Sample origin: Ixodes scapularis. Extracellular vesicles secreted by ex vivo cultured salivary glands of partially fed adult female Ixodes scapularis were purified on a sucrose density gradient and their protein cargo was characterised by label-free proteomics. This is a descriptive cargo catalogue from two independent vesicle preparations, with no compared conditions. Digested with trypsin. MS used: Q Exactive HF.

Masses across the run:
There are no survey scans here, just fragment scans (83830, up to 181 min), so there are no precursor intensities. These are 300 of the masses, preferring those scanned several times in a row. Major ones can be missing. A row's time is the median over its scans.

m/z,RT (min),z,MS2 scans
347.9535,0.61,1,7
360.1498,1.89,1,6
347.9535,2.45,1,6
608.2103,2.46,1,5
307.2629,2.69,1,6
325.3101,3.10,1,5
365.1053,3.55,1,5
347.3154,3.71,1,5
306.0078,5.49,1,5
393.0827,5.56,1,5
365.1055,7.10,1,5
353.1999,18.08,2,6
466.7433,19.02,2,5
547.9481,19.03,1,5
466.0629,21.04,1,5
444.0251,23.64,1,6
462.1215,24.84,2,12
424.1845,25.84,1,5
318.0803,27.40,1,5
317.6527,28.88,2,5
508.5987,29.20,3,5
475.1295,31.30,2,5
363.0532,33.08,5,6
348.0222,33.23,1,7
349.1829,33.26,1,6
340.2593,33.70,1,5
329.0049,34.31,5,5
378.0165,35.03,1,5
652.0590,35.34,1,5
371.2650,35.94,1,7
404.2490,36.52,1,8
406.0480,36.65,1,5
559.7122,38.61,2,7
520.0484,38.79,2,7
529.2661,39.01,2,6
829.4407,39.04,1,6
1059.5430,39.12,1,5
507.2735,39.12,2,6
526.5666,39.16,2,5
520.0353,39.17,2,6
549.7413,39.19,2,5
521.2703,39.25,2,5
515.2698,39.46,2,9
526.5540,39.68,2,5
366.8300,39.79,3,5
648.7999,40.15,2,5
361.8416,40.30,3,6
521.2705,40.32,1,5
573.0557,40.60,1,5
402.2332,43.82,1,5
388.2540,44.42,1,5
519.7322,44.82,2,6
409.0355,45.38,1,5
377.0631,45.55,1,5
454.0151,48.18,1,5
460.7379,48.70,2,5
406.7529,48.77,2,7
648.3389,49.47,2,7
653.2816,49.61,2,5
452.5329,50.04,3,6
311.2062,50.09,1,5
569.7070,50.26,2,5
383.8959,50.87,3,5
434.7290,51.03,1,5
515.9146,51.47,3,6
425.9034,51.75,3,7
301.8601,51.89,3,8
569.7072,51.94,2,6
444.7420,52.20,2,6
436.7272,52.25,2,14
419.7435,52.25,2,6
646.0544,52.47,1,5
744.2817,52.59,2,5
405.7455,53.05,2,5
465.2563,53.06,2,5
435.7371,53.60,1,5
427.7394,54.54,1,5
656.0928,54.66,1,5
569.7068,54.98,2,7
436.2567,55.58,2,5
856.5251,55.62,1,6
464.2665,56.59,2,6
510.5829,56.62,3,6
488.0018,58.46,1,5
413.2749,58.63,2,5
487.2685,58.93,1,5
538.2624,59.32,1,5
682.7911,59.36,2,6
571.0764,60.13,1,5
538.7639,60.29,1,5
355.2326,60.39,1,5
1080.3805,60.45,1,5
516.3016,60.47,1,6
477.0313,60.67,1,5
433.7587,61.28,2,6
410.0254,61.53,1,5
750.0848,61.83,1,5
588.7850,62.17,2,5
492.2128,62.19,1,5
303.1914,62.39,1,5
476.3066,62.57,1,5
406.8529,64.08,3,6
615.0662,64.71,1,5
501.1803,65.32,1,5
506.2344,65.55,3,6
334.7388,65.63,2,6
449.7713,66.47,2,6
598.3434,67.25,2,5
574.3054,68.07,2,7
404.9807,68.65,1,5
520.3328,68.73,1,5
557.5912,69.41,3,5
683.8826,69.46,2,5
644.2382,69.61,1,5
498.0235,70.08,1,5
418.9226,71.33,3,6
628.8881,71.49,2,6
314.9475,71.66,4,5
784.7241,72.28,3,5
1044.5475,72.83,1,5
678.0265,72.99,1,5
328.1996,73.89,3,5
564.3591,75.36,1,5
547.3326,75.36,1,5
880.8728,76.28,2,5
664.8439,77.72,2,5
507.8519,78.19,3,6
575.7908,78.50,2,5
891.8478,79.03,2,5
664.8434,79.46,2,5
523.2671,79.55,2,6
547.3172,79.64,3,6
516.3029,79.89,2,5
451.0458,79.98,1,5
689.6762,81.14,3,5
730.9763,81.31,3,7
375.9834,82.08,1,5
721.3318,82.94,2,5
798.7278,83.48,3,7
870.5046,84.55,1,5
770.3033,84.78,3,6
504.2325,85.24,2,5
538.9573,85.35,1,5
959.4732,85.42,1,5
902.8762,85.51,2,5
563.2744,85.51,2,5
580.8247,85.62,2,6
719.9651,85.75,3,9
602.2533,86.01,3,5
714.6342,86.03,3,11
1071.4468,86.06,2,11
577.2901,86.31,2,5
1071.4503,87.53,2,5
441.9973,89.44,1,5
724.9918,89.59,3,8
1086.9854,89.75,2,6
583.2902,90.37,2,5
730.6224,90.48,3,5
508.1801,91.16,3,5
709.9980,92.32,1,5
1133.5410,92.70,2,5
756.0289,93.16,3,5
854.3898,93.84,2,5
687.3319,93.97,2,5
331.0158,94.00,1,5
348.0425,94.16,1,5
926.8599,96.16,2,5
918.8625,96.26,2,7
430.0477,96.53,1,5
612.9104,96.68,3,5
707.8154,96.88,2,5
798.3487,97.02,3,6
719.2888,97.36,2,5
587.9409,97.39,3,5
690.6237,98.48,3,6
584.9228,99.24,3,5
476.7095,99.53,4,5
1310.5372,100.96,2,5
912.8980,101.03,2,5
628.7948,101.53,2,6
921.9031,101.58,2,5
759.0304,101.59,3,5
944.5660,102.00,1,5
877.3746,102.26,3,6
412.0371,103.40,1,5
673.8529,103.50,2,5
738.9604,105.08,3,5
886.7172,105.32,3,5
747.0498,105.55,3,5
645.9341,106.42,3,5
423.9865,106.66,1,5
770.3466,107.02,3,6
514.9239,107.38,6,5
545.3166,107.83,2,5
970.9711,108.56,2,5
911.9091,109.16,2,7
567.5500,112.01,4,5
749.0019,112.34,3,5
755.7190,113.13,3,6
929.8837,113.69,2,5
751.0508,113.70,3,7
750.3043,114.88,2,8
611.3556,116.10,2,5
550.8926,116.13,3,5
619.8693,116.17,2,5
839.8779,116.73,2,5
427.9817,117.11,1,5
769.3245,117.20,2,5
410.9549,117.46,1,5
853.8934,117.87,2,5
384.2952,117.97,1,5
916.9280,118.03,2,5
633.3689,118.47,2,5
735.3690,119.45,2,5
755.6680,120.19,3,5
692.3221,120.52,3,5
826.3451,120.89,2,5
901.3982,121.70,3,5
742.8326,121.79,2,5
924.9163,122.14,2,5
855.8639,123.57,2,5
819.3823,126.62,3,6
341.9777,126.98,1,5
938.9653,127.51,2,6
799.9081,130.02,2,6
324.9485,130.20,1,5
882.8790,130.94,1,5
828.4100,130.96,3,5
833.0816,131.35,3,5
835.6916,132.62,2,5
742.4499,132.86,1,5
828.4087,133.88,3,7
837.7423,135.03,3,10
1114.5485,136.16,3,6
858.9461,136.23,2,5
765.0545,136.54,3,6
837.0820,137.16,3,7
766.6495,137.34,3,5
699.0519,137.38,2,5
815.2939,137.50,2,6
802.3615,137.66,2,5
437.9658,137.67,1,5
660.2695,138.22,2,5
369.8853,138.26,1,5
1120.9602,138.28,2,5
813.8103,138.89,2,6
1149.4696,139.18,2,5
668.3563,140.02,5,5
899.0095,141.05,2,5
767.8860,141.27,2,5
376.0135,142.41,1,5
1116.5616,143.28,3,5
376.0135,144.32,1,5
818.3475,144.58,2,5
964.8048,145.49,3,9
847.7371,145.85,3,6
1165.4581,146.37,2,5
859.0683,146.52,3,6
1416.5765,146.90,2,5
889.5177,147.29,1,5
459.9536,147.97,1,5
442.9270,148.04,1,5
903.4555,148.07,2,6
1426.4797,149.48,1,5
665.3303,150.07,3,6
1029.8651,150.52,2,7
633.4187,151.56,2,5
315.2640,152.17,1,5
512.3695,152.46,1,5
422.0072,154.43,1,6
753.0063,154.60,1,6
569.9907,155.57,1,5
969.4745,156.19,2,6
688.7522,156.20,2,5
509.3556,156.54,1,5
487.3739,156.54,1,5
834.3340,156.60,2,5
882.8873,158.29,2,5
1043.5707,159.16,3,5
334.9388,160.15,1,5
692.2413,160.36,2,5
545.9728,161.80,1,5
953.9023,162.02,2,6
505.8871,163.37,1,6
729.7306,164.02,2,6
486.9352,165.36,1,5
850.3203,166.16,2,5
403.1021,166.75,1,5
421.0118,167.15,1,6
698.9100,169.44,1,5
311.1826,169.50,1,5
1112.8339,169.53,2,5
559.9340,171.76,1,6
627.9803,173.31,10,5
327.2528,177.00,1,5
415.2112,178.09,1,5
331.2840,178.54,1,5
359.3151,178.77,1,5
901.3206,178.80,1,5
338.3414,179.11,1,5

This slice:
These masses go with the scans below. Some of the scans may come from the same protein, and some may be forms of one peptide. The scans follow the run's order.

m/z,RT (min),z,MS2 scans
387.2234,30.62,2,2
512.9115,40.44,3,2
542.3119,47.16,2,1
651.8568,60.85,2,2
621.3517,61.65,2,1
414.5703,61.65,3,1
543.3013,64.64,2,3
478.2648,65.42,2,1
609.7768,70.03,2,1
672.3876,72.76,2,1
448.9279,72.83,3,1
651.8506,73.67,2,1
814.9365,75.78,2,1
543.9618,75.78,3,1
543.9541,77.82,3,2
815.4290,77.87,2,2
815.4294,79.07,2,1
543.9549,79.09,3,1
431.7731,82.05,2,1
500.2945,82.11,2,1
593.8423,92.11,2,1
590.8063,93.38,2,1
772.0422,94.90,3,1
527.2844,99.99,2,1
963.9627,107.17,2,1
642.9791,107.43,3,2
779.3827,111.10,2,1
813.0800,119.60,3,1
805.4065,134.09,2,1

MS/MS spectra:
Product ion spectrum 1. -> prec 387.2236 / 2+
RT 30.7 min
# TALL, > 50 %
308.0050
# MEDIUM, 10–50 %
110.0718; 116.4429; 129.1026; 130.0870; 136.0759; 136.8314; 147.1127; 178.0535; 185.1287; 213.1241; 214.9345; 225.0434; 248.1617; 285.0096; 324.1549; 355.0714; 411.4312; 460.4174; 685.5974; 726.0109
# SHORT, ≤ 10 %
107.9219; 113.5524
Call: no reliable match

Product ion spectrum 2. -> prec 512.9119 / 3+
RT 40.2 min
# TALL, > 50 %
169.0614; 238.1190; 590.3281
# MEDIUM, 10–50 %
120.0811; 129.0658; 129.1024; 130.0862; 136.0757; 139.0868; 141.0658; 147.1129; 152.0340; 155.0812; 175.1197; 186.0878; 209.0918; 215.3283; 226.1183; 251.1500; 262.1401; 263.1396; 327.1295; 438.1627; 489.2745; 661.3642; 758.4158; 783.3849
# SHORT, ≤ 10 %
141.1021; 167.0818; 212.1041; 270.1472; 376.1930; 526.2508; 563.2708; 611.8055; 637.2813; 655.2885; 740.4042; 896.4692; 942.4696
Call: GQEPGGDLKETYDK 99%
Matched peaks: 169.0614: b2-NH3; 129.1024: y1-H2O; 186.0878: b2; 262.1401: y2; 327.1295: int. PGGD; 147.1129: y1; 136.0757: imm(Y); 130.0862: y1-NH3; 783.3849: y6; 637.2813: y5-H2O; 526.2508: y4; 655.2885: y5; 563.2708: y10^2; 611.8055: y11^2; 896.4692: y7; 212.1041: int. PGG

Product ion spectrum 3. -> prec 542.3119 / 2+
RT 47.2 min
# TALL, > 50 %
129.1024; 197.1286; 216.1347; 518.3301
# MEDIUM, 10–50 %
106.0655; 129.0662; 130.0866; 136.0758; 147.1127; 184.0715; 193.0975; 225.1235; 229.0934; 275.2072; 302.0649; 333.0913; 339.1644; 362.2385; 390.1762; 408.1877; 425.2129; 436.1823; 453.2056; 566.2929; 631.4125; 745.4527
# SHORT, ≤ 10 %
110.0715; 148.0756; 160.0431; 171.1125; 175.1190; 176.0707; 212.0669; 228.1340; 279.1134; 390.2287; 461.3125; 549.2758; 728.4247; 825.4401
Call: [-17.0265]-QINNLGVSKK 99%
Matched peaks: 518.3301: y5; 129.1024: y1-H2O; 197.1286: a2; 216.1347: int. SK; 362.2385: y3; 631.4125: y6; 436.1823: b4-NH3; 229.0934: int. NN; 225.1235: b2; 147.1127: y1; 453.2056: b4; 339.1644: b3; 130.0866: y1-NH3; 566.2929: b5; 745.4527: y7; 275.2072: y2; 425.2129: a4; 228.1340: int. IN; 728.4247: y7-NH3; 171.1125: int. LG; 549.2758: b5-NH3; 461.3125: y4

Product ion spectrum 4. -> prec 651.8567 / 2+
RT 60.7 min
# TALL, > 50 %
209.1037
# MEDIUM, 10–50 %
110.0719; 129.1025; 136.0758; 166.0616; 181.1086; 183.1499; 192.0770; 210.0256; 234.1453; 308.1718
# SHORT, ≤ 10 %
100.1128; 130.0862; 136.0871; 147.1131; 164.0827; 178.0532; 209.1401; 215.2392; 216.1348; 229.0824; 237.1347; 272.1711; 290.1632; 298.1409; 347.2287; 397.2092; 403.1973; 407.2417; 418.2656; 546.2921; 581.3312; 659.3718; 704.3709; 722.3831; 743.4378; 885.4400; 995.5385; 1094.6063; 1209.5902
Call: AHVVESVYAISK 99%
Matched peaks: 209.1037: b2; 308.1718: b3; 110.0719: imm(H); 181.1086: a2; 136.0758: imm(Y); 129.1025: y1-H2O; 234.1453: y2; 995.5385: y9; 704.3709: b7-H2O; 147.1131: y1; 418.2656: y4; 407.2417: b4; 347.2287: y3; 216.1348: y2-H2O; 209.1401: int. HV-CO; 130.0862: y1-NH3; 290.1632: b3-H2O; 1094.6063: y10; 722.3831: b7; 581.3312: y5; 885.4400: b8; 237.1347: int. HV

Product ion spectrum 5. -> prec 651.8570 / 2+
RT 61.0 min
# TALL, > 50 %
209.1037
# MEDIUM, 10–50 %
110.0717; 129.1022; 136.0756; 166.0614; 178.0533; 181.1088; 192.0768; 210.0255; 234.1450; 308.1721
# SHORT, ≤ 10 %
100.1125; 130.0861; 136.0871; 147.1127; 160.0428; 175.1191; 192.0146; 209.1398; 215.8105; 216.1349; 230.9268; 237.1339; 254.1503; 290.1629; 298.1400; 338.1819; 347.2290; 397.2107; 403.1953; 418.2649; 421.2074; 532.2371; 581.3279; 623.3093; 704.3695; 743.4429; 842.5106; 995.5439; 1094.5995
Same precursor as scan 4 and at about the same time. Recurring here: scan 4's b3, y1, y2, y3, y4, y5, y9 and y10.
Call: AHVVESVYAISK 99%
Matched peaks: 209.1037: b2; 308.1721: b3; 234.1450: y2; 136.0756: imm(Y); 181.1088: a2; 110.0717: imm(H); 129.1022: y1-H2O; 130.0861: y1-NH3; 581.3279: y5; 418.2649: y4; 704.3695: b7-H2O; 147.1127: y1; 347.2290: y3; 209.1398: int. HV-CO; 237.1339: int. HV; 290.1629: b3-H2O; 1094.5995: y10; 995.5439: y9; 623.3093: b6; 216.1349: y2-H2O; 421.2074: int. SVYA

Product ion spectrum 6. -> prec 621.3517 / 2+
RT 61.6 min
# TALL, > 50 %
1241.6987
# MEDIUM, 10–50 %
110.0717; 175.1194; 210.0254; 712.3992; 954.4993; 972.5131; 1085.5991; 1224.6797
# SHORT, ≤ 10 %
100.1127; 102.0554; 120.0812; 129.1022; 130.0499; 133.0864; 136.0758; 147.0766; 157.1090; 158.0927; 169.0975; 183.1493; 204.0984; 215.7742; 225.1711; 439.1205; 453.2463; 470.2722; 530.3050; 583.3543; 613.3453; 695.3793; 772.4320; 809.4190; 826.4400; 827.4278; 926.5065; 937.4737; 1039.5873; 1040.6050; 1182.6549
Call: RLAELENQLR 99%
Matched peaks: 1241.6987: prec; 175.1194: y1; 972.5131: y8; 712.3992: b6; 954.4993: b8; 1085.5991: y9; 470.2722: b4; 826.4400: b7; 158.0927: y1-NH3; 530.3050: y4; 926.5065: a8; 772.4320: y6; 102.0554: imm(E); 809.4190: b7-NH3; 937.4737: b8-NH3; 695.3793: b6-NH3; 583.3543: b5; 453.2463: b4-NH3; 157.1090: y1-H2O

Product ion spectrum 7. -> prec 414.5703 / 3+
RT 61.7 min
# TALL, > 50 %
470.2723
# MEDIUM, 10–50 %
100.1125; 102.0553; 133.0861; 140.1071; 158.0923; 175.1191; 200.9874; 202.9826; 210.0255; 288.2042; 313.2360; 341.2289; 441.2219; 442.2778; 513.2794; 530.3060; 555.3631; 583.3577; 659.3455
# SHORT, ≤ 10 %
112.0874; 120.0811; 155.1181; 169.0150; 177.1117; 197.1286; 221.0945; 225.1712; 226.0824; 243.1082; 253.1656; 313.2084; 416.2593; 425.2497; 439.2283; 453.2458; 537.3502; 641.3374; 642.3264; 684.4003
Same neutral mass as scan 6, at another charge and at about the same time. The peaks in common include scan 6's b4, b5, y1 and y4.
Call: RLAELENQLR 99%
Matched peaks: 470.2723: b4; 442.2778: a4; 175.1191: y1; 530.3060: y4; 341.2289: b3; 102.0553: imm(E); 555.3631: a5; 583.3577: b5; 659.3455: y5; 313.2360: a3; 158.0923: y1-NH3; 288.2042: y2; 513.2794: y4-NH3; 416.2593: y3; 642.3264: y5-NH3; 641.3374: y5-H2O; 453.2458: b4-NH3; 112.0874: imm(R-NH3); 253.1656: b2-NH3; 243.1082: int. NQ

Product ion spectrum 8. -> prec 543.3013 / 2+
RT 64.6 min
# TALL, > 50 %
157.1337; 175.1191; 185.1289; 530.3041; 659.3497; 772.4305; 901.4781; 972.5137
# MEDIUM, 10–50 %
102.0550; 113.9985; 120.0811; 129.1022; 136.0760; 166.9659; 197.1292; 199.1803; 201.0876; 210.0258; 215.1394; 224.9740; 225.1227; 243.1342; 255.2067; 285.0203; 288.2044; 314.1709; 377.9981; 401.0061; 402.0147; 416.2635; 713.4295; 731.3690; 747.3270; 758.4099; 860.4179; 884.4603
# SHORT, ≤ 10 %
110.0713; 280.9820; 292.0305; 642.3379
Relative to scan 6, this peptide measures about 156.10 Da lighter. Recurring here: scan 6's y1, y4, y6 and y8. Moved by the same mass: scan 6's b4 to 314.1709 (b3 here).
Call: LAELENQLR 99%
Matched peaks: 772.4305: y6; 901.4781: y7; 659.3497: y5; 972.5137: y8; 157.1337: a2; 530.3041: y4; 185.1289: b2; 175.1191: y1; 416.2635: y3; 215.1394: int. EL-CO; 225.1227: int. EL-H2O; 314.1709: b3; 288.2044: y2; 102.0550: imm(E); 884.4603: y7-NH3; 243.1342: int. EL; 201.0876: int. AE

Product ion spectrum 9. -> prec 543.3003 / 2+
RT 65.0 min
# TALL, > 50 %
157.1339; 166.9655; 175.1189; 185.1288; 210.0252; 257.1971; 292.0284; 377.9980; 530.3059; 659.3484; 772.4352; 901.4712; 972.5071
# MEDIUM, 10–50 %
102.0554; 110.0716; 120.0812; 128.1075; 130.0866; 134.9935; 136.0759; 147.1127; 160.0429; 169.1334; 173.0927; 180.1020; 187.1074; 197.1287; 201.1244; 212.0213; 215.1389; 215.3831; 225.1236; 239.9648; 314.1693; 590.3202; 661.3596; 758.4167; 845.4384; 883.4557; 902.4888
Same precursor as scan 8 and at about the same time. Recurring here: scan 8's b2, b3, y1, y4, y5, y6, y7 and y8.
Call: LAELENQLR 99%
Matched peaks: 659.3484: y5; 772.4352: y6; 175.1189: y1; 901.4712: y7; 185.1288: b2; 157.1339: a2; 530.3059: y4; 972.5071: y8; 102.0554: imm(E); 314.1693: b3; 883.4557: y7-H2O

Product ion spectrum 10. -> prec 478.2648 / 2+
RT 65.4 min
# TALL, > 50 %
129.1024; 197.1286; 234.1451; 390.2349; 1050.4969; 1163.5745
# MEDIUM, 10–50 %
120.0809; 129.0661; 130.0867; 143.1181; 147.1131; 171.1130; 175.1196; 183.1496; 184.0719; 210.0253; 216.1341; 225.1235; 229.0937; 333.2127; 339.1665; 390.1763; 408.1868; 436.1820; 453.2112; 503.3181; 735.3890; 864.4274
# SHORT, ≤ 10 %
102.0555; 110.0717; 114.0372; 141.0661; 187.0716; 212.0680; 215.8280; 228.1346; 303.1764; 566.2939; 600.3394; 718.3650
Against scan 3, the neutral mass is about 128.09 Da lighter. The peaks in common include scan 3's b2, b3, b4, b5 and y1. Moved by the same mass: scan 3's y3 to 234.1451 (y2 here), y4 to 333.2127 (y3 here), y5 to 390.2349 (y4 here), y6 to 503.3181 (y5 here).
Call: [-17.0265]-QINNLGVSK 99%
Matched peaks: 197.1286: a2; 234.1451: y2; 390.2349: y4; 129.1024: y1-H2O; 147.1131: y1; 216.1341: y2-H2O; 130.0867: y1-NH3; 436.1820: b4-NH3; 229.0937: int. NN; 339.1665: b3; 503.3181: y5; 225.1235: b2; 333.2127: y3; 453.2112: b4; 228.1346: int. IN; 566.2939: b5; 600.3394: y6-NH3
Likely interfering peptide: VAPLGEEFREGAR, 3+, precursor 477.58. Ions: 171.1130: b2; 175.1196: y1; 303.1764: y3; 735.3890: y6; 864.4274: y7; 1050.4969: y9; 1163.5745: y10

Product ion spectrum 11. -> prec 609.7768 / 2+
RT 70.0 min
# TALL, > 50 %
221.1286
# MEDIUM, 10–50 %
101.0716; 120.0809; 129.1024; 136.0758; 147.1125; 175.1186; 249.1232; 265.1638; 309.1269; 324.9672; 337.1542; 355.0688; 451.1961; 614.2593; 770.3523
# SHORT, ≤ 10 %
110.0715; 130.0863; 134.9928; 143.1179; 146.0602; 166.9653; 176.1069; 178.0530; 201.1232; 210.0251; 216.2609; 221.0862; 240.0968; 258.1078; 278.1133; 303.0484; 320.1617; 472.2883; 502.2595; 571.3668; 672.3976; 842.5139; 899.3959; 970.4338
Call: TFAEGVYNSCK 90%
Matched peaks: 221.1286: a2; 249.1232: b2; 120.0809: imm(F); 136.0758: imm(Y); 129.1024: y1-H2O; 614.2593: y5; 451.1961: y4; 770.3523: y7; 147.1125: y1; 337.1542: y3; 970.4338: y9; 278.1133: int. YN; 130.0863: y1-NH3; 320.1617: b3; 258.1078: int. AEG; 899.3959: y8; 240.0968: int. AEG-H2O

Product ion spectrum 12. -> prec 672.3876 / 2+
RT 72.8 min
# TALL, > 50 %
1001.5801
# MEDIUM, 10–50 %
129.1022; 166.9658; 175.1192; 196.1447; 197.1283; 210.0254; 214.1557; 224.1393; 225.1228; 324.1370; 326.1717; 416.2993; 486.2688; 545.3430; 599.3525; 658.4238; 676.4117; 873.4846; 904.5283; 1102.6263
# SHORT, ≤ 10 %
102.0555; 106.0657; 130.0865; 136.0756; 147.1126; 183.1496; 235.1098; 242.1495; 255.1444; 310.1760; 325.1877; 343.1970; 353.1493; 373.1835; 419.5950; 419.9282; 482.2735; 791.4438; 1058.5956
Call: QLTPLDRPLYK 99%
Matched peaks: 1001.5801: y8; 1102.6263: y9; 599.3525: y10-H2O^2; 214.1557: a2; 676.4117: y5; 129.1022: y1-H2O; 225.1228: b2-NH3; 326.1717: b3-NH3; 904.5283: y7; 224.1393: b2-H2O; 482.2735: int. PLDR; 242.1495: b2; 147.1126: y1; 791.4438: y6; 130.0865: y1-NH3; 136.0756: imm(Y); 325.1877: b3-H2O; 310.1760: y2; 343.1970: b3

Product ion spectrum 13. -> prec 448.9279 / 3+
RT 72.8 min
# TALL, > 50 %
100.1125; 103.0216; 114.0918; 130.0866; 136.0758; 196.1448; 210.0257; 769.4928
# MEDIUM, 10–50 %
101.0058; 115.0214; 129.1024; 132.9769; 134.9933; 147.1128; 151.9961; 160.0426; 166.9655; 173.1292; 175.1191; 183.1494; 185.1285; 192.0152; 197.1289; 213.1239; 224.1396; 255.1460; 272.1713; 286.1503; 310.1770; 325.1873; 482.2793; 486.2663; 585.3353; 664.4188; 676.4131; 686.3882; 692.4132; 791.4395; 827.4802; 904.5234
Call: QLTPLDRPLYK at M+1 99%
Matched peaks: 136.0758: imm(Y); 130.0866: y1-NH3; 129.1024: y1-H2O; 791.4395: y6; 904.5234: y7; 147.1128: y1; 224.1396: b2-H2O; 325.1873: b3-H2O; 676.4131: y5; 310.1770: y2

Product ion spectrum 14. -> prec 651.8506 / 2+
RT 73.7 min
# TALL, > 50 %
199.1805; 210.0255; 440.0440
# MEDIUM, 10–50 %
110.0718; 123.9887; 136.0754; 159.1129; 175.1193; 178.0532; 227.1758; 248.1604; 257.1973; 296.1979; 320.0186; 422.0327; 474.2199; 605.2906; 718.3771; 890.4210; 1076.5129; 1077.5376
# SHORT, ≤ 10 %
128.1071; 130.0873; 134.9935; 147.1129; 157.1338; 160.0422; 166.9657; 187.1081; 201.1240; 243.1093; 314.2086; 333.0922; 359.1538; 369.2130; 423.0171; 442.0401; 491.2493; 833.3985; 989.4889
Call: LISVGDINQDTK 99%
Matched peaks: 199.1805: a2; 890.4210: y8; 227.1758: b2; 159.1129: int. SV-CO; 296.1979: b3-H2O; 605.2906: y5; 1076.5129: y10; 248.1604: y2; 718.3771: y6; 474.2199: y4-NH3; 147.1129: y1; 130.0873: y1-NH3; 989.4889: y9; 833.3985: y7; 243.1093: int. NQ; 491.2493: y4; 314.2086: b3; 187.1081: int. SV; 201.1240: int. IS; 359.1538: int. SVGD

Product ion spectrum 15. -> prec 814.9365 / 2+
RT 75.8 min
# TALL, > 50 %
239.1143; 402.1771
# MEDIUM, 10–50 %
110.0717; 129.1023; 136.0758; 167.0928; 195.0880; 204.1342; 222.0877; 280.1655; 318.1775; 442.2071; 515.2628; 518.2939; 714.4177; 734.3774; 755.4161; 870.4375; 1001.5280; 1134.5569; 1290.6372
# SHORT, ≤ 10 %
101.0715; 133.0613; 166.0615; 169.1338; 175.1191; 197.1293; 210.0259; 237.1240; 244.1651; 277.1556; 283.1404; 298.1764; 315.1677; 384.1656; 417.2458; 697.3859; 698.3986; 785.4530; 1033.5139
Call: THYLISEAPVTVNGK 99%
Matched peaks: 402.1771: b3; 239.1143: b2; 136.0758: imm(Y); 714.4177: y7; 515.2628: b4; 318.1775: y3; 518.2939: y5; 1001.5280: y10; 129.1023: y1-H2O; 110.0717: imm(H); 280.1655: int. PVT-H2O; 204.1342: y2; 785.4530: y8; 697.3859: y7-NH3; 197.1293: int. PV; 298.1764: int. PVT; 315.1677: int. TVN; 169.1338: int. PV-CO; 384.1656: b3-H2O; 277.1556: int. YL; 417.2458: y4

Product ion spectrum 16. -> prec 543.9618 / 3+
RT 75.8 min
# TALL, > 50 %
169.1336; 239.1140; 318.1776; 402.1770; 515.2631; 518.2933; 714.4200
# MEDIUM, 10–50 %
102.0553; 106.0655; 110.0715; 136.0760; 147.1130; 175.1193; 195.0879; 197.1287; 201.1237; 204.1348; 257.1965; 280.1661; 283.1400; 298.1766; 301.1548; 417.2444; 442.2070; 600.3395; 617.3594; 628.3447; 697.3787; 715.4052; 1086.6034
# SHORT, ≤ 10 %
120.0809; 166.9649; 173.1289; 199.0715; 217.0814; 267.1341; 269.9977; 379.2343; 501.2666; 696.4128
Call: THYLISEAPVTVNGK at M+1 99%
Matched peaks: 402.1770: b3; 518.2933: y5; 714.4200: y7; 239.1140: b2; 169.1336: int. PV-CO; 515.2631: b4; 318.1776: y3; 617.3594: y6; 197.1287: int. PV; 204.1348: y2; 110.0715: imm(H); 102.0553: imm(E); 417.2444: y4; 298.1766: int. PVT; 628.3447: b5; 201.1237: int. IS; 280.1661: int. PVT-H2O; 600.3395: y6-NH3; 136.0760: imm(Y); 147.1130: y1; 199.0715: int. SE-H2O; 217.0814: int. SE; 173.1289: int. IS-CO; 501.2666: y10^2

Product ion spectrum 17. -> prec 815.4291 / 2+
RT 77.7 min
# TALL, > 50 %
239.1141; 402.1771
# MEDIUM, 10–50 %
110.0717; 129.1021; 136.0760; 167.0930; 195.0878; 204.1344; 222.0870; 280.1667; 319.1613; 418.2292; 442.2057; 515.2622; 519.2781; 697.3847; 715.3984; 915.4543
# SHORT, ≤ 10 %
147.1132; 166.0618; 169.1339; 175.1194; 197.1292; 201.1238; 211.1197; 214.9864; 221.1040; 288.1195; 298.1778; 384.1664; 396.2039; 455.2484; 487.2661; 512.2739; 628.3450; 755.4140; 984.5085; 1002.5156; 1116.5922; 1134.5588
Compared with scan 15, this peptide measures about 0.99 Da heavier. The peaks in common include scan 15's b2, b3, b4 and y2. Moved by the same mass: scan 15's y3 to 319.1613, y4 to 418.2292, y5 to 519.2781, y7 to 715.3984, y10 to 1002.5156.
Call: THYLISEAPVTVN[+0.9840]GK 99%
Matched peaks: 239.1141: b2; 402.1771: b3; 319.1613: y3; 715.3984: y7; 204.1344: y2; 515.2622: b4; 519.2781: y5; 129.1021: y1-H2O; 136.0760: imm(Y); 280.1667: int. PVT-H2O; 418.2292: y4; 110.0717: imm(H); 697.3847: y7-H2O; 915.4543: b8; 628.3450: b5; 384.1664: b3-H2O; 298.1778: int. PVT; 512.2739: int. PVTVN[+0.9840]; 147.1132: y1; 169.1339: int. PV-CO; 201.1238: int. IS; 197.1292: int. PV; 211.1197: a2; 487.2661: a4; 288.1195: int. SEA; 221.1040: b2-H2O; 1002.5156: y10; 984.5085: y10-H2O

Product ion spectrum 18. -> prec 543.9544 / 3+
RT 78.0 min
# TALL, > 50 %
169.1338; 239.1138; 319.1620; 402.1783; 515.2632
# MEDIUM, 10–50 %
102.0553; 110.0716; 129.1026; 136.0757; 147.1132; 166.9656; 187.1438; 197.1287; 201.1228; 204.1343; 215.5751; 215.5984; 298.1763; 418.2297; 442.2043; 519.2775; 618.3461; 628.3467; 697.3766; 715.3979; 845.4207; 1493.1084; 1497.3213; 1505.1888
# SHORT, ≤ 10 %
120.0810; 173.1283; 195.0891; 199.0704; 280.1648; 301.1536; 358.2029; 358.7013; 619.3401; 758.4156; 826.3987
The same neutral mass as scan 17, in a different charge state and at about the same time. The peaks in common include that scan's b4, b5, y1, y2, y3, y4, y5 and y7.
Call: THYLISEAPVTVN[+0.9840]GK 99%
Matched peaks: 402.1783: b3; 319.1620: y3; 169.1338: int. PV-CO; 239.1138: b2; 515.2632: b4; 204.1343: y2; 519.2775: y5; 715.3979: y7; 197.1287: int. PV; 129.1026: y1-H2O; 298.1763: int. PVT; 618.3461: y6; 628.3467: b5; 418.2297: y4; 201.1228: int. IS; 136.0757: imm(Y); 102.0553: imm(E); 110.0716: imm(H); 147.1132: y1; 280.1648: int. PVT-H2O; 173.1283: int. IS-CO; 301.1536: y3-H2O; 358.2029: y7^2

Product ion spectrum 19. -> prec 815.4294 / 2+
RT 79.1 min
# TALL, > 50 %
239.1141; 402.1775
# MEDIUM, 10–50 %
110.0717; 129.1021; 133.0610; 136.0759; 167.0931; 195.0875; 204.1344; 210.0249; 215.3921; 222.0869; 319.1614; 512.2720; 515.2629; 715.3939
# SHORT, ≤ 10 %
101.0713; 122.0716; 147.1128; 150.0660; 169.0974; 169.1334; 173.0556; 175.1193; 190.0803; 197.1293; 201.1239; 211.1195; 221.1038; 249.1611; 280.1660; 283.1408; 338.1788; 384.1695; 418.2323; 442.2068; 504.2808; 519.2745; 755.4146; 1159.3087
Same precursor as scan 17. Shared peaks include that scan's b3, b4, y1, y2, y3, y4, y5 and y7.
Call: THYLISEAPVTVN[+0.9840]GK 99%
Matched peaks: 239.1141: b2; 402.1775: b3; 136.0759: imm(Y); 515.2629: b4; 319.1614: y3; 715.3939: y7; 512.2720: int. PVTVN[+0.9840]; 204.1344: y2; 129.1021: y1-H2O; 110.0717: imm(H); 197.1293: int. PV; 211.1195: a2; 201.1239: int. IS; 519.2745: y5; 418.2323: y4; 169.0974: int. AP; 169.1334: int. PV-CO; 147.1128: y1; 173.0556: int. N[+0.9840]G; 384.1695: b3-H2O; 221.1038: b2-H2O

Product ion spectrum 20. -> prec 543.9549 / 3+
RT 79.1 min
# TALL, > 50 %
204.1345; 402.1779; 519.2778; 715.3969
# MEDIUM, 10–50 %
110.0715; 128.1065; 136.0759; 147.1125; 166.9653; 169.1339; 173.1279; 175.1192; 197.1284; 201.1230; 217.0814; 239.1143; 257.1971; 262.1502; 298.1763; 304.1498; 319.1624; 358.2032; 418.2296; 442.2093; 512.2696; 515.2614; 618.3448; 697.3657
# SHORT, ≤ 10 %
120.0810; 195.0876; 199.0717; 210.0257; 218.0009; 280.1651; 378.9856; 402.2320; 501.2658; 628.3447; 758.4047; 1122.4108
Same neutral mass as scan 17, at another charge. Shared peaks include scan 17's b4, b5, y1, y2, y3, y4, y5 and y7.
Call: THYLISEAPVTVN[+0.9840]GK 99%
Matched peaks: 402.1779: b3; 519.2778: y5; 715.3969: y7; 204.1345: y2; 515.2614: b4; 169.1339: int. PV-CO; 239.1143: b2; 319.1624: y3; 618.3448: y6; 197.1284: int. PV; 136.0759: imm(Y); 298.1763: int. PVT; 697.3657: b6-H2O; 418.2296: y4; 512.2696: int. PVTVN[+0.9840]; 110.0715: imm(H); 358.2032: y7^2; 217.0814: int. SE; 201.1230: int. IS; 147.1125: y1; 173.1279: int. IS-CO; 628.3447: b5; 280.1651: int. PVT-H2O; 199.0717: int. SE-H2O; 501.2658: y5-H2O

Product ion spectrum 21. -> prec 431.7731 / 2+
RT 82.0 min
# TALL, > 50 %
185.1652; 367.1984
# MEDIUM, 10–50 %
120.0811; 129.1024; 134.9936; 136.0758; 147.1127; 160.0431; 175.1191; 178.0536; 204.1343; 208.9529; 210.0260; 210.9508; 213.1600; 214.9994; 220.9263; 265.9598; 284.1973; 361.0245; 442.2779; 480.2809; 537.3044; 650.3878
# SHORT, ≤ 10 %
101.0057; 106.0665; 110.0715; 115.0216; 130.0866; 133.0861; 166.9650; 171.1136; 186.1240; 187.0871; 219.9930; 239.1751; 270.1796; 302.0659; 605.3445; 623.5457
Call: IVLGLYGK 99%
Matched peaks: 185.1652: a2; 367.1984: y3; 204.1343: y2; 650.3878: y6; 136.0758: imm(Y); 129.1024: y1-H2O; 537.3044: y5; 213.1600: b2; 284.1973: int. LGL; 147.1127: y1; 480.2809: y4; 186.1240: y2-H2O; 130.0866: y1-NH3; 270.1796: int. VLG; 171.1136: int. LG

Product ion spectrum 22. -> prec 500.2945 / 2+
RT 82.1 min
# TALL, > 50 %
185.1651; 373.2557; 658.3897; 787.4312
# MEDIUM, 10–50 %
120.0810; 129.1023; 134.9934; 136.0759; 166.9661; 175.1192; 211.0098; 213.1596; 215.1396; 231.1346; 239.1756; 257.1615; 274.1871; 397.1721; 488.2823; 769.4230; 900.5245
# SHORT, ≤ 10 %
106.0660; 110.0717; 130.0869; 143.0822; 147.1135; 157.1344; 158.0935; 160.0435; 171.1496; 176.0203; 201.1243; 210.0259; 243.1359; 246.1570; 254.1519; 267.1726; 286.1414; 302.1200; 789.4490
Call: VLEGLDVVR 99%
Matched peaks: 185.1651: a2; 787.4312: y7; 658.3897: y6; 373.2557: y3; 175.1192: y1; 769.4230: y7-H2O; 213.1596: b2; 488.2823: y4; 274.1871: y2; 215.1396: int. LE-CO; 257.1615: y2-NH3; 286.1414: int. GLD; 158.0935: y1-NH3; 243.1359: int. LE

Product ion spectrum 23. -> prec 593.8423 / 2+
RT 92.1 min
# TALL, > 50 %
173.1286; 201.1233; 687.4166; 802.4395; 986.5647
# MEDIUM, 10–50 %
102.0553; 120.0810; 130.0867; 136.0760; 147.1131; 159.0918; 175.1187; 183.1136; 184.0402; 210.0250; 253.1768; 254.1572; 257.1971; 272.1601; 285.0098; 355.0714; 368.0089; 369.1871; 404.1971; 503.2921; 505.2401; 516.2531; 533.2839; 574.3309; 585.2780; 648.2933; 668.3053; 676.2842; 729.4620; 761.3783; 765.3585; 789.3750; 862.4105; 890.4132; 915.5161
Call: TVALDLAGTGIR 99%
Matched peaks: 173.1286: a2; 986.5647: y10; 201.1233: b2; 687.4166: y7; 802.4395: y8; 574.3309: y6; 915.5161: y9; 272.1601: b3; 175.1187: y1; 503.2921: y5; 183.1136: b2-H2O

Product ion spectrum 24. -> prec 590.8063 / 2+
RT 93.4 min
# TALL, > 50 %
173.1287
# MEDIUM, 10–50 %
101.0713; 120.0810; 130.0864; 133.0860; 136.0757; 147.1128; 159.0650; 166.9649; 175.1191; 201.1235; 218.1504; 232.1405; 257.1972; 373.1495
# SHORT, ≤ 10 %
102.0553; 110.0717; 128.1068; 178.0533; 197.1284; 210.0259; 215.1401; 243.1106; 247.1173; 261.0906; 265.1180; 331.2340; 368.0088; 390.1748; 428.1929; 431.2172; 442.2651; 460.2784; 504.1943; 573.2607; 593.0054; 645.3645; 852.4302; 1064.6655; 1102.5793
Call: TVQNFMELAK 99%
Matched peaks: 173.1287: a2; 120.0810: imm(F); 101.0713: imm(Q); 147.1128: y1; 218.1504: y2; 130.0864: y1-NH3; 201.1235: b2; 261.0906: int. ME; 331.2340: y3; 460.2784: y4; 390.1748: int. QNF; 243.1106: int. QN; 102.0553: imm(E); 852.4302: y7; 442.2651: y4-H2O

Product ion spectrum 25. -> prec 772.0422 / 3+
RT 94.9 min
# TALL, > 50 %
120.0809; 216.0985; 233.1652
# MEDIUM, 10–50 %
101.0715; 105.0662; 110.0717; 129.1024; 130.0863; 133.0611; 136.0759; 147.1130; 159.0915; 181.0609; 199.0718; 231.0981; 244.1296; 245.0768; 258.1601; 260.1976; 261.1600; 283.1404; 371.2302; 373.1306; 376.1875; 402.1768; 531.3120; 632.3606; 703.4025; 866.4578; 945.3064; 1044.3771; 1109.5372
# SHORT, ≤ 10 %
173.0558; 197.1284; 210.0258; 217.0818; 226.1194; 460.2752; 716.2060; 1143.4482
Call: LFDEQLDTDKDQYATAAELK 99%
Matched peaks: 120.0809: imm(F); 233.1652: a2; 129.1024: y1-H2O; 147.1130: y1; 136.0759: imm(Y); 260.1976: y2; 703.4025: y7; 1109.5372: y10; 130.0863: y1-NH3; 632.3606: y6; 101.0715: imm(Q); 376.1875: b3; 245.0768: int. DE; 866.4578: y8; 531.3120: y5; 261.1600: b2; 244.1296: int. DK; 371.2302: y3-H2O; 199.0718: int. DT-H2O; 460.2752: y4; 217.0818: int. DT

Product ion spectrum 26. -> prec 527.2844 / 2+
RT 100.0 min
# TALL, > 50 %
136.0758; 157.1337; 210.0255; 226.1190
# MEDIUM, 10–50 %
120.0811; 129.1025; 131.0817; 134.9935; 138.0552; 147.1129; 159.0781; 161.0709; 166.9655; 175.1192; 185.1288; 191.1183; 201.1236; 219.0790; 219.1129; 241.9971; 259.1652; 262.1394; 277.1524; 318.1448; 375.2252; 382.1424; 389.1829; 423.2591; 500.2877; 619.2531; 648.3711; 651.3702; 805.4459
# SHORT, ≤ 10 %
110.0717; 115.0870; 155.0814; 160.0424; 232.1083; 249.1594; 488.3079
Call: AIAM[+15.9949]YLLDK 99%
Matched peaks: 157.1337: a2; 136.0758: imm(Y); 147.1129: y1; 129.1025: y1-H2O; 805.4459: y7-CH4SO; 651.3702: y5; 262.1394: y2; 185.1288: b2; 382.1424: int. AM[+15.9949]Y; 375.2252: y3; 488.3079: y4

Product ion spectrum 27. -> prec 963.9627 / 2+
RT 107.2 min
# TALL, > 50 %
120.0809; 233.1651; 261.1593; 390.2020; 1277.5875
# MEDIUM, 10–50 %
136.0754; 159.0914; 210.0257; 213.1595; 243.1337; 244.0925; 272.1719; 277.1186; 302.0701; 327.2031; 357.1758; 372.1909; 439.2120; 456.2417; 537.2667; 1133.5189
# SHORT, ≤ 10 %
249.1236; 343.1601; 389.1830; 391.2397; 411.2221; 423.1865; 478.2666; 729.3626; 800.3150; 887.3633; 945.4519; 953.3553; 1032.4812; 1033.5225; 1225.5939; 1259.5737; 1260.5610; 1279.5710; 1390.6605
Call: FLEFIGSTSSEGGHSPFK 99%
Matched peaks: 233.1651: a2; 1277.5875: y13; 261.1593: b2; 390.2020: b3; 120.0809: imm(F); 244.0925: int. EGG; 277.1186: int. EF; 243.1337: int. LE; 537.2667: b4; 372.1909: b3-H2O; 1133.5189: y11; 1032.4812: y10; 1390.6605: y14; 391.2397: y3; 478.2666: y4; 1260.5610: y13-NH3; 249.1236: int. EF-CO; 945.4519: y9; 729.3626: y7; 1259.5737: y13-H2O

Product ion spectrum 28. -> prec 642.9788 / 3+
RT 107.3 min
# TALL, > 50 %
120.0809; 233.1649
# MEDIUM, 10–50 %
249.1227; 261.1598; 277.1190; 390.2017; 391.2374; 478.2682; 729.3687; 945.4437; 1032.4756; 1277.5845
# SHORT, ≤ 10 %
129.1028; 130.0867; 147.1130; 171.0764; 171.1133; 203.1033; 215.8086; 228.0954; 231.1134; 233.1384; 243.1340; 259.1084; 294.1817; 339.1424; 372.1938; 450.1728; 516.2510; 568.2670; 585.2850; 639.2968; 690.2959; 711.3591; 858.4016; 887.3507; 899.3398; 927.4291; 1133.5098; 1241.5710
Same neutral mass as scan 27, at another charge and at about the same time. Shared peaks include that scan's b3, y3, y4, y7, y9, y10, y11 and y13.
Call: FLEFIGSTSSEGGHSPFK 99%
Matched peaks: 120.0809: imm(F); 233.1649: a2; 261.1598: b2; 729.3687: y7; 249.1227: int. EF-CO; 1032.4756: y10; 391.2374: y3; 1277.5845: y13; 277.1190: int. EF; 478.2682: y4; 390.2017: b3; 945.4437: y9; 243.1340: int. LE; 129.1028: y1-H2O; 130.0867: y1-NH3; 147.1130: y1; 259.1084: int. EF-H2O; 858.4016: y8; 639.2968: y13^2; 1133.5098: y11; 372.1938: b3-H2O; 927.4291: y9-H2O; 171.1133: int. IG; 711.3591: y7-H2O; 294.1817: y2; 339.1424: int. GGHS

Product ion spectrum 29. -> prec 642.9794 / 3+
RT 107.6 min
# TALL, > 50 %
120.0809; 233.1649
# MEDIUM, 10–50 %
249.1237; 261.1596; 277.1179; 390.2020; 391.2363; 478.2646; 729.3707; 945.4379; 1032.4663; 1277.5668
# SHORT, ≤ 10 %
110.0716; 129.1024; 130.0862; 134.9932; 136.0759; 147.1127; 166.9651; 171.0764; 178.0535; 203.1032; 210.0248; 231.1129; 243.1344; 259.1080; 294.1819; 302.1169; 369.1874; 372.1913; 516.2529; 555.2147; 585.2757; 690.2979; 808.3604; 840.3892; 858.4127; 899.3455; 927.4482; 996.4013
Same precursor as scan 28 and at about the same time. Recurring here: that scan's y2, y3, y4, y7, y8, y9, y10 and y13.
Call: FLEFIGSTSSEGGHSPFK 99%
Matched peaks: 120.0809: imm(F); 233.1649: a2; 261.1596: b2; 249.1237: int. EF-CO; 729.3707: y7; 1032.4663: y10; 1277.5668: y13; 478.2646: y4; 945.4379: y9; 390.2020: b3; 277.1179: int. EF; 391.2363: y3; 243.1344: int. LE; 129.1024: y1-H2O; 147.1127: y1; 259.1080: int. EF-H2O; 130.0862: y1-NH3; 294.1819: y2; 110.0716: imm(H); 858.4127: y8; 840.3892: y8-H2O; 372.1913: b3-H2O; 927.4482: y9-H2O; 808.3604: b16-H2O^2

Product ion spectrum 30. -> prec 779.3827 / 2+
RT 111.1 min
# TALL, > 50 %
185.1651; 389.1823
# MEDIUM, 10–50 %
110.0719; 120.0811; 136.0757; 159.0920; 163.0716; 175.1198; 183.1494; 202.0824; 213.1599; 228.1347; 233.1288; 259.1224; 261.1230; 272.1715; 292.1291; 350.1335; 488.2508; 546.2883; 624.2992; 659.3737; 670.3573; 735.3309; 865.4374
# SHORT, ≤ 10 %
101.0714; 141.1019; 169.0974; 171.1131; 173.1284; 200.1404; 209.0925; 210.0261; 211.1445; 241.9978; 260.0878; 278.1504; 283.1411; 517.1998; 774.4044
Call: VISDFMIQGGDFTK 60% / other 40%
Matched peaks: 185.1651: a2; 213.1599: b2; 120.0811: imm(F); 624.2992: y6; 735.3309: y7-NH3; 350.1335: int. SDF; 865.4374: y8; 101.0714: imm(Q)

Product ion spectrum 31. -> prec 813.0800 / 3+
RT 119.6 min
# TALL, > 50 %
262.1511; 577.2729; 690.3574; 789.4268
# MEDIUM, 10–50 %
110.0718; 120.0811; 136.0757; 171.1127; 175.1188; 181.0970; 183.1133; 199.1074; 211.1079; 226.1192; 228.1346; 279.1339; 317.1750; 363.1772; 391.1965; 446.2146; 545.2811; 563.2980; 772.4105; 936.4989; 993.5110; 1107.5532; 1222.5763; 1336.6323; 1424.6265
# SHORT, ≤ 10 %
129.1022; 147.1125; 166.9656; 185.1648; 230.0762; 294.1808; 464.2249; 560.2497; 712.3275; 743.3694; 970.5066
Call: LNPQHTVPTINDNGFVLWESR 99%
Matched peaks: 690.3574: y5; 789.4268: y6; 577.2729: y4; 262.1511: y2; 993.5110: y8; 120.0811: imm(F); 1107.5532: y9; 772.4105: b7-H2O; 391.1965: y3; 545.2811: y9-H2O^2; 563.2980: int. PQHTV; 228.1346: b2; 110.0718: imm(H); 175.1188: y1; 1222.5763: y10; 936.4989: y7; 1336.6323: y11; 181.0970: int. PT-H2O; 211.1079: b2-NH3; 226.1192: int. PQ; 363.1772: int. PQH; 171.1127: int. PT-CO; 199.1074: int. PT; 560.2497: y4-NH3; 970.5066: b9-H2O; 464.2249: int. PQHT; 230.0762: int. ND

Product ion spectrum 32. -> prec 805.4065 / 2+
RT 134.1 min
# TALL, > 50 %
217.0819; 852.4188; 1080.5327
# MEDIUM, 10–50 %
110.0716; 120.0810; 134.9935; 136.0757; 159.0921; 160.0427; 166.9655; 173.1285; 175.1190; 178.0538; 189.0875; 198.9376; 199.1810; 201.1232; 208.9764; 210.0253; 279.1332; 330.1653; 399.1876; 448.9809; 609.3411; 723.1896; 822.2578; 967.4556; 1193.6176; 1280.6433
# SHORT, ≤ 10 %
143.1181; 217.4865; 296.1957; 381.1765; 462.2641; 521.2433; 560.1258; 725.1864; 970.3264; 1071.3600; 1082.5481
Call: SELSILDNEFSSIR 99%
Matched peaks: 1080.5327: y9; 217.0819: b2; 852.4188: y7; 967.4556: y8; 399.1876: b4-H2O; 1280.6433: y11; 189.0875: a2; 175.1190: y1; 201.1232: int. LS; 609.3411: y5; 330.1653: b3; 1193.6176: y10; 173.1285: int. LS-CO; 120.0810: imm(F); 462.2641: y4

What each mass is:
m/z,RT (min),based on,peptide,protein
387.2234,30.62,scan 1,no label,-
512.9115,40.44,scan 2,GQEPGGDLKETYDK,"Glutathione S-transferase, putative (B7PR98)"
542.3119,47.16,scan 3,[-17.0265]-QINNLGVSKK,Putative cholesterol transport protein (A0A4D5RLG8)
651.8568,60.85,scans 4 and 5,AHVVESVYAISK,Putative cholesterol transport protein (A0A4D5RLG8)
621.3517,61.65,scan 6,RLAELENQLR,Superoxide dismutase [Cu-Zn] (A0A4D5RUK4)
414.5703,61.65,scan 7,RLAELENQLR,Superoxide dismutase [Cu-Zn] (A0A4D5RUK4)
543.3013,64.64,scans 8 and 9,LAELENQLR,Superoxide dismutase [Cu-Zn] (A0A4D5RUK4)
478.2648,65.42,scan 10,[-17.0265]-QINNLGVSK,Putative cholesterol transport protein (A0A4D5RLG8)
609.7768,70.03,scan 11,TFAEGVYNSCK,Putative cholesterol transport protein (A0A4D5RLG8)
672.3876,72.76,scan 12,QLTPLDRPLYK,Putative cholesterol transport protein (A0A4D5RLG8)
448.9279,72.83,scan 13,QLTPLDRPLYK at M+1,Putative cholesterol transport protein (A0A4D5RLG8)
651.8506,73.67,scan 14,LISVGDINQDTK,Reticulocalbin-3 (B7PLA2)
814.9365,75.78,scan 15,THYLISEAPVTVNGK,Putative cholesterol transport protein (A0A4D5RLG8)
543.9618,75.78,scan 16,THYLISEAPVTVNGK at M+1,Putative cholesterol transport protein (A0A4D5RLG8)
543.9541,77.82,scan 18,THYLISEAPVTVN[+0.9840]GK,Putative cholesterol transport protein (A0A4D5RLG8)
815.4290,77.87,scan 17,THYLISEAPVTVN[+0.9840]GK,Putative cholesterol transport protein (A0A4D5RLG8)
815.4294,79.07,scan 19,THYLISEAPVTVN[+0.9840]GK,Putative cholesterol transport protein (A0A4D5RLG8)
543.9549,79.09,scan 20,THYLISEAPVTVN[+0.9840]GK,Putative cholesterol transport protein (A0A4D5RLG8)
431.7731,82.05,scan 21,IVLGLYGK,Peptidyl-prolyl cis-trans isomerase (B7PD56)
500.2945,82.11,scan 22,VLEGLDVVR,Peptidyl-prolyl cis-trans isomerase (B7PD56)
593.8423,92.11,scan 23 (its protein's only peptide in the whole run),TVALDLAGTGIR,"Short chain type dehydrogenase, putative (B7PMQ6) (rests on one peptide)"
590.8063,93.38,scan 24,TVQNFMELAK,Peptidyl-prolyl cis-trans isomerase (A0A4D5RHU2)
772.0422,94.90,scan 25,LFDEQLDTDKDQYATAAELK,Reticulocalbin-3 (B7PLA2)
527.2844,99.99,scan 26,AIAM[+15.9949]YLLDK,"Glutathione S-transferase, putative (B7PR98)"
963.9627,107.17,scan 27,FLEFIGSTSSEGGHSPFK,Putative cholesterol transport protein (A0A4D5RLG8)
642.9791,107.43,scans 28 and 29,FLEFIGSTSSEGGHSPFK,Putative cholesterol transport protein (A0A4D5RLG8)
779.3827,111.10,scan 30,VISDFMIQGGDFTK (uncertain),"Peptidyl-prolyl cis-trans isomerase (A0A4D5RHU2), if the peptide is right"
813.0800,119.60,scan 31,LNPQHTVPTINDNGFVLWESR,"Glutathione S-transferase, putative (B7PR98)"
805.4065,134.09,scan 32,SELSILDNEFSSIR,"Heat shock protein 20.6, putative (B7PIN1)"

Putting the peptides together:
- Scans 2, 26 and 31: 3 peptides of Glutathione S-transferase, putative (IscW_ISCW005803, B7PR98). These scans cover residues 98-127 and 171-184 of its 279 residues.
- Scans 3, 4, 5, 10, 11, 12, 13, 15, 16, 17, 18, 19, 20, 27, 28 and 29: 7 peptides of Putative cholesterol transport protein (A0A4D5RLG8). These scans cover residues 87-96, 133-155 and 184-227 of its 227 residues.
- Scans 6, 7, 8 and 9: 2 peptides of Superoxide dismutase [Cu-Zn] (A0A4D5RUK4). These scans cover residues 113-122 of its 425 residues.
- Scans 14 and 25: 2 peptides of Reticulocalbin-3 (8050866, B7PLA2). These scans cover residues 57-76 and 262-273 of its 309 residues.
- Scans 21 and 22: 2 peptides of Peptidyl-prolyl cis-trans isomerase (8028154, B7PD56). These scans cover residues 47-54 and 160-168 of its 198 residues.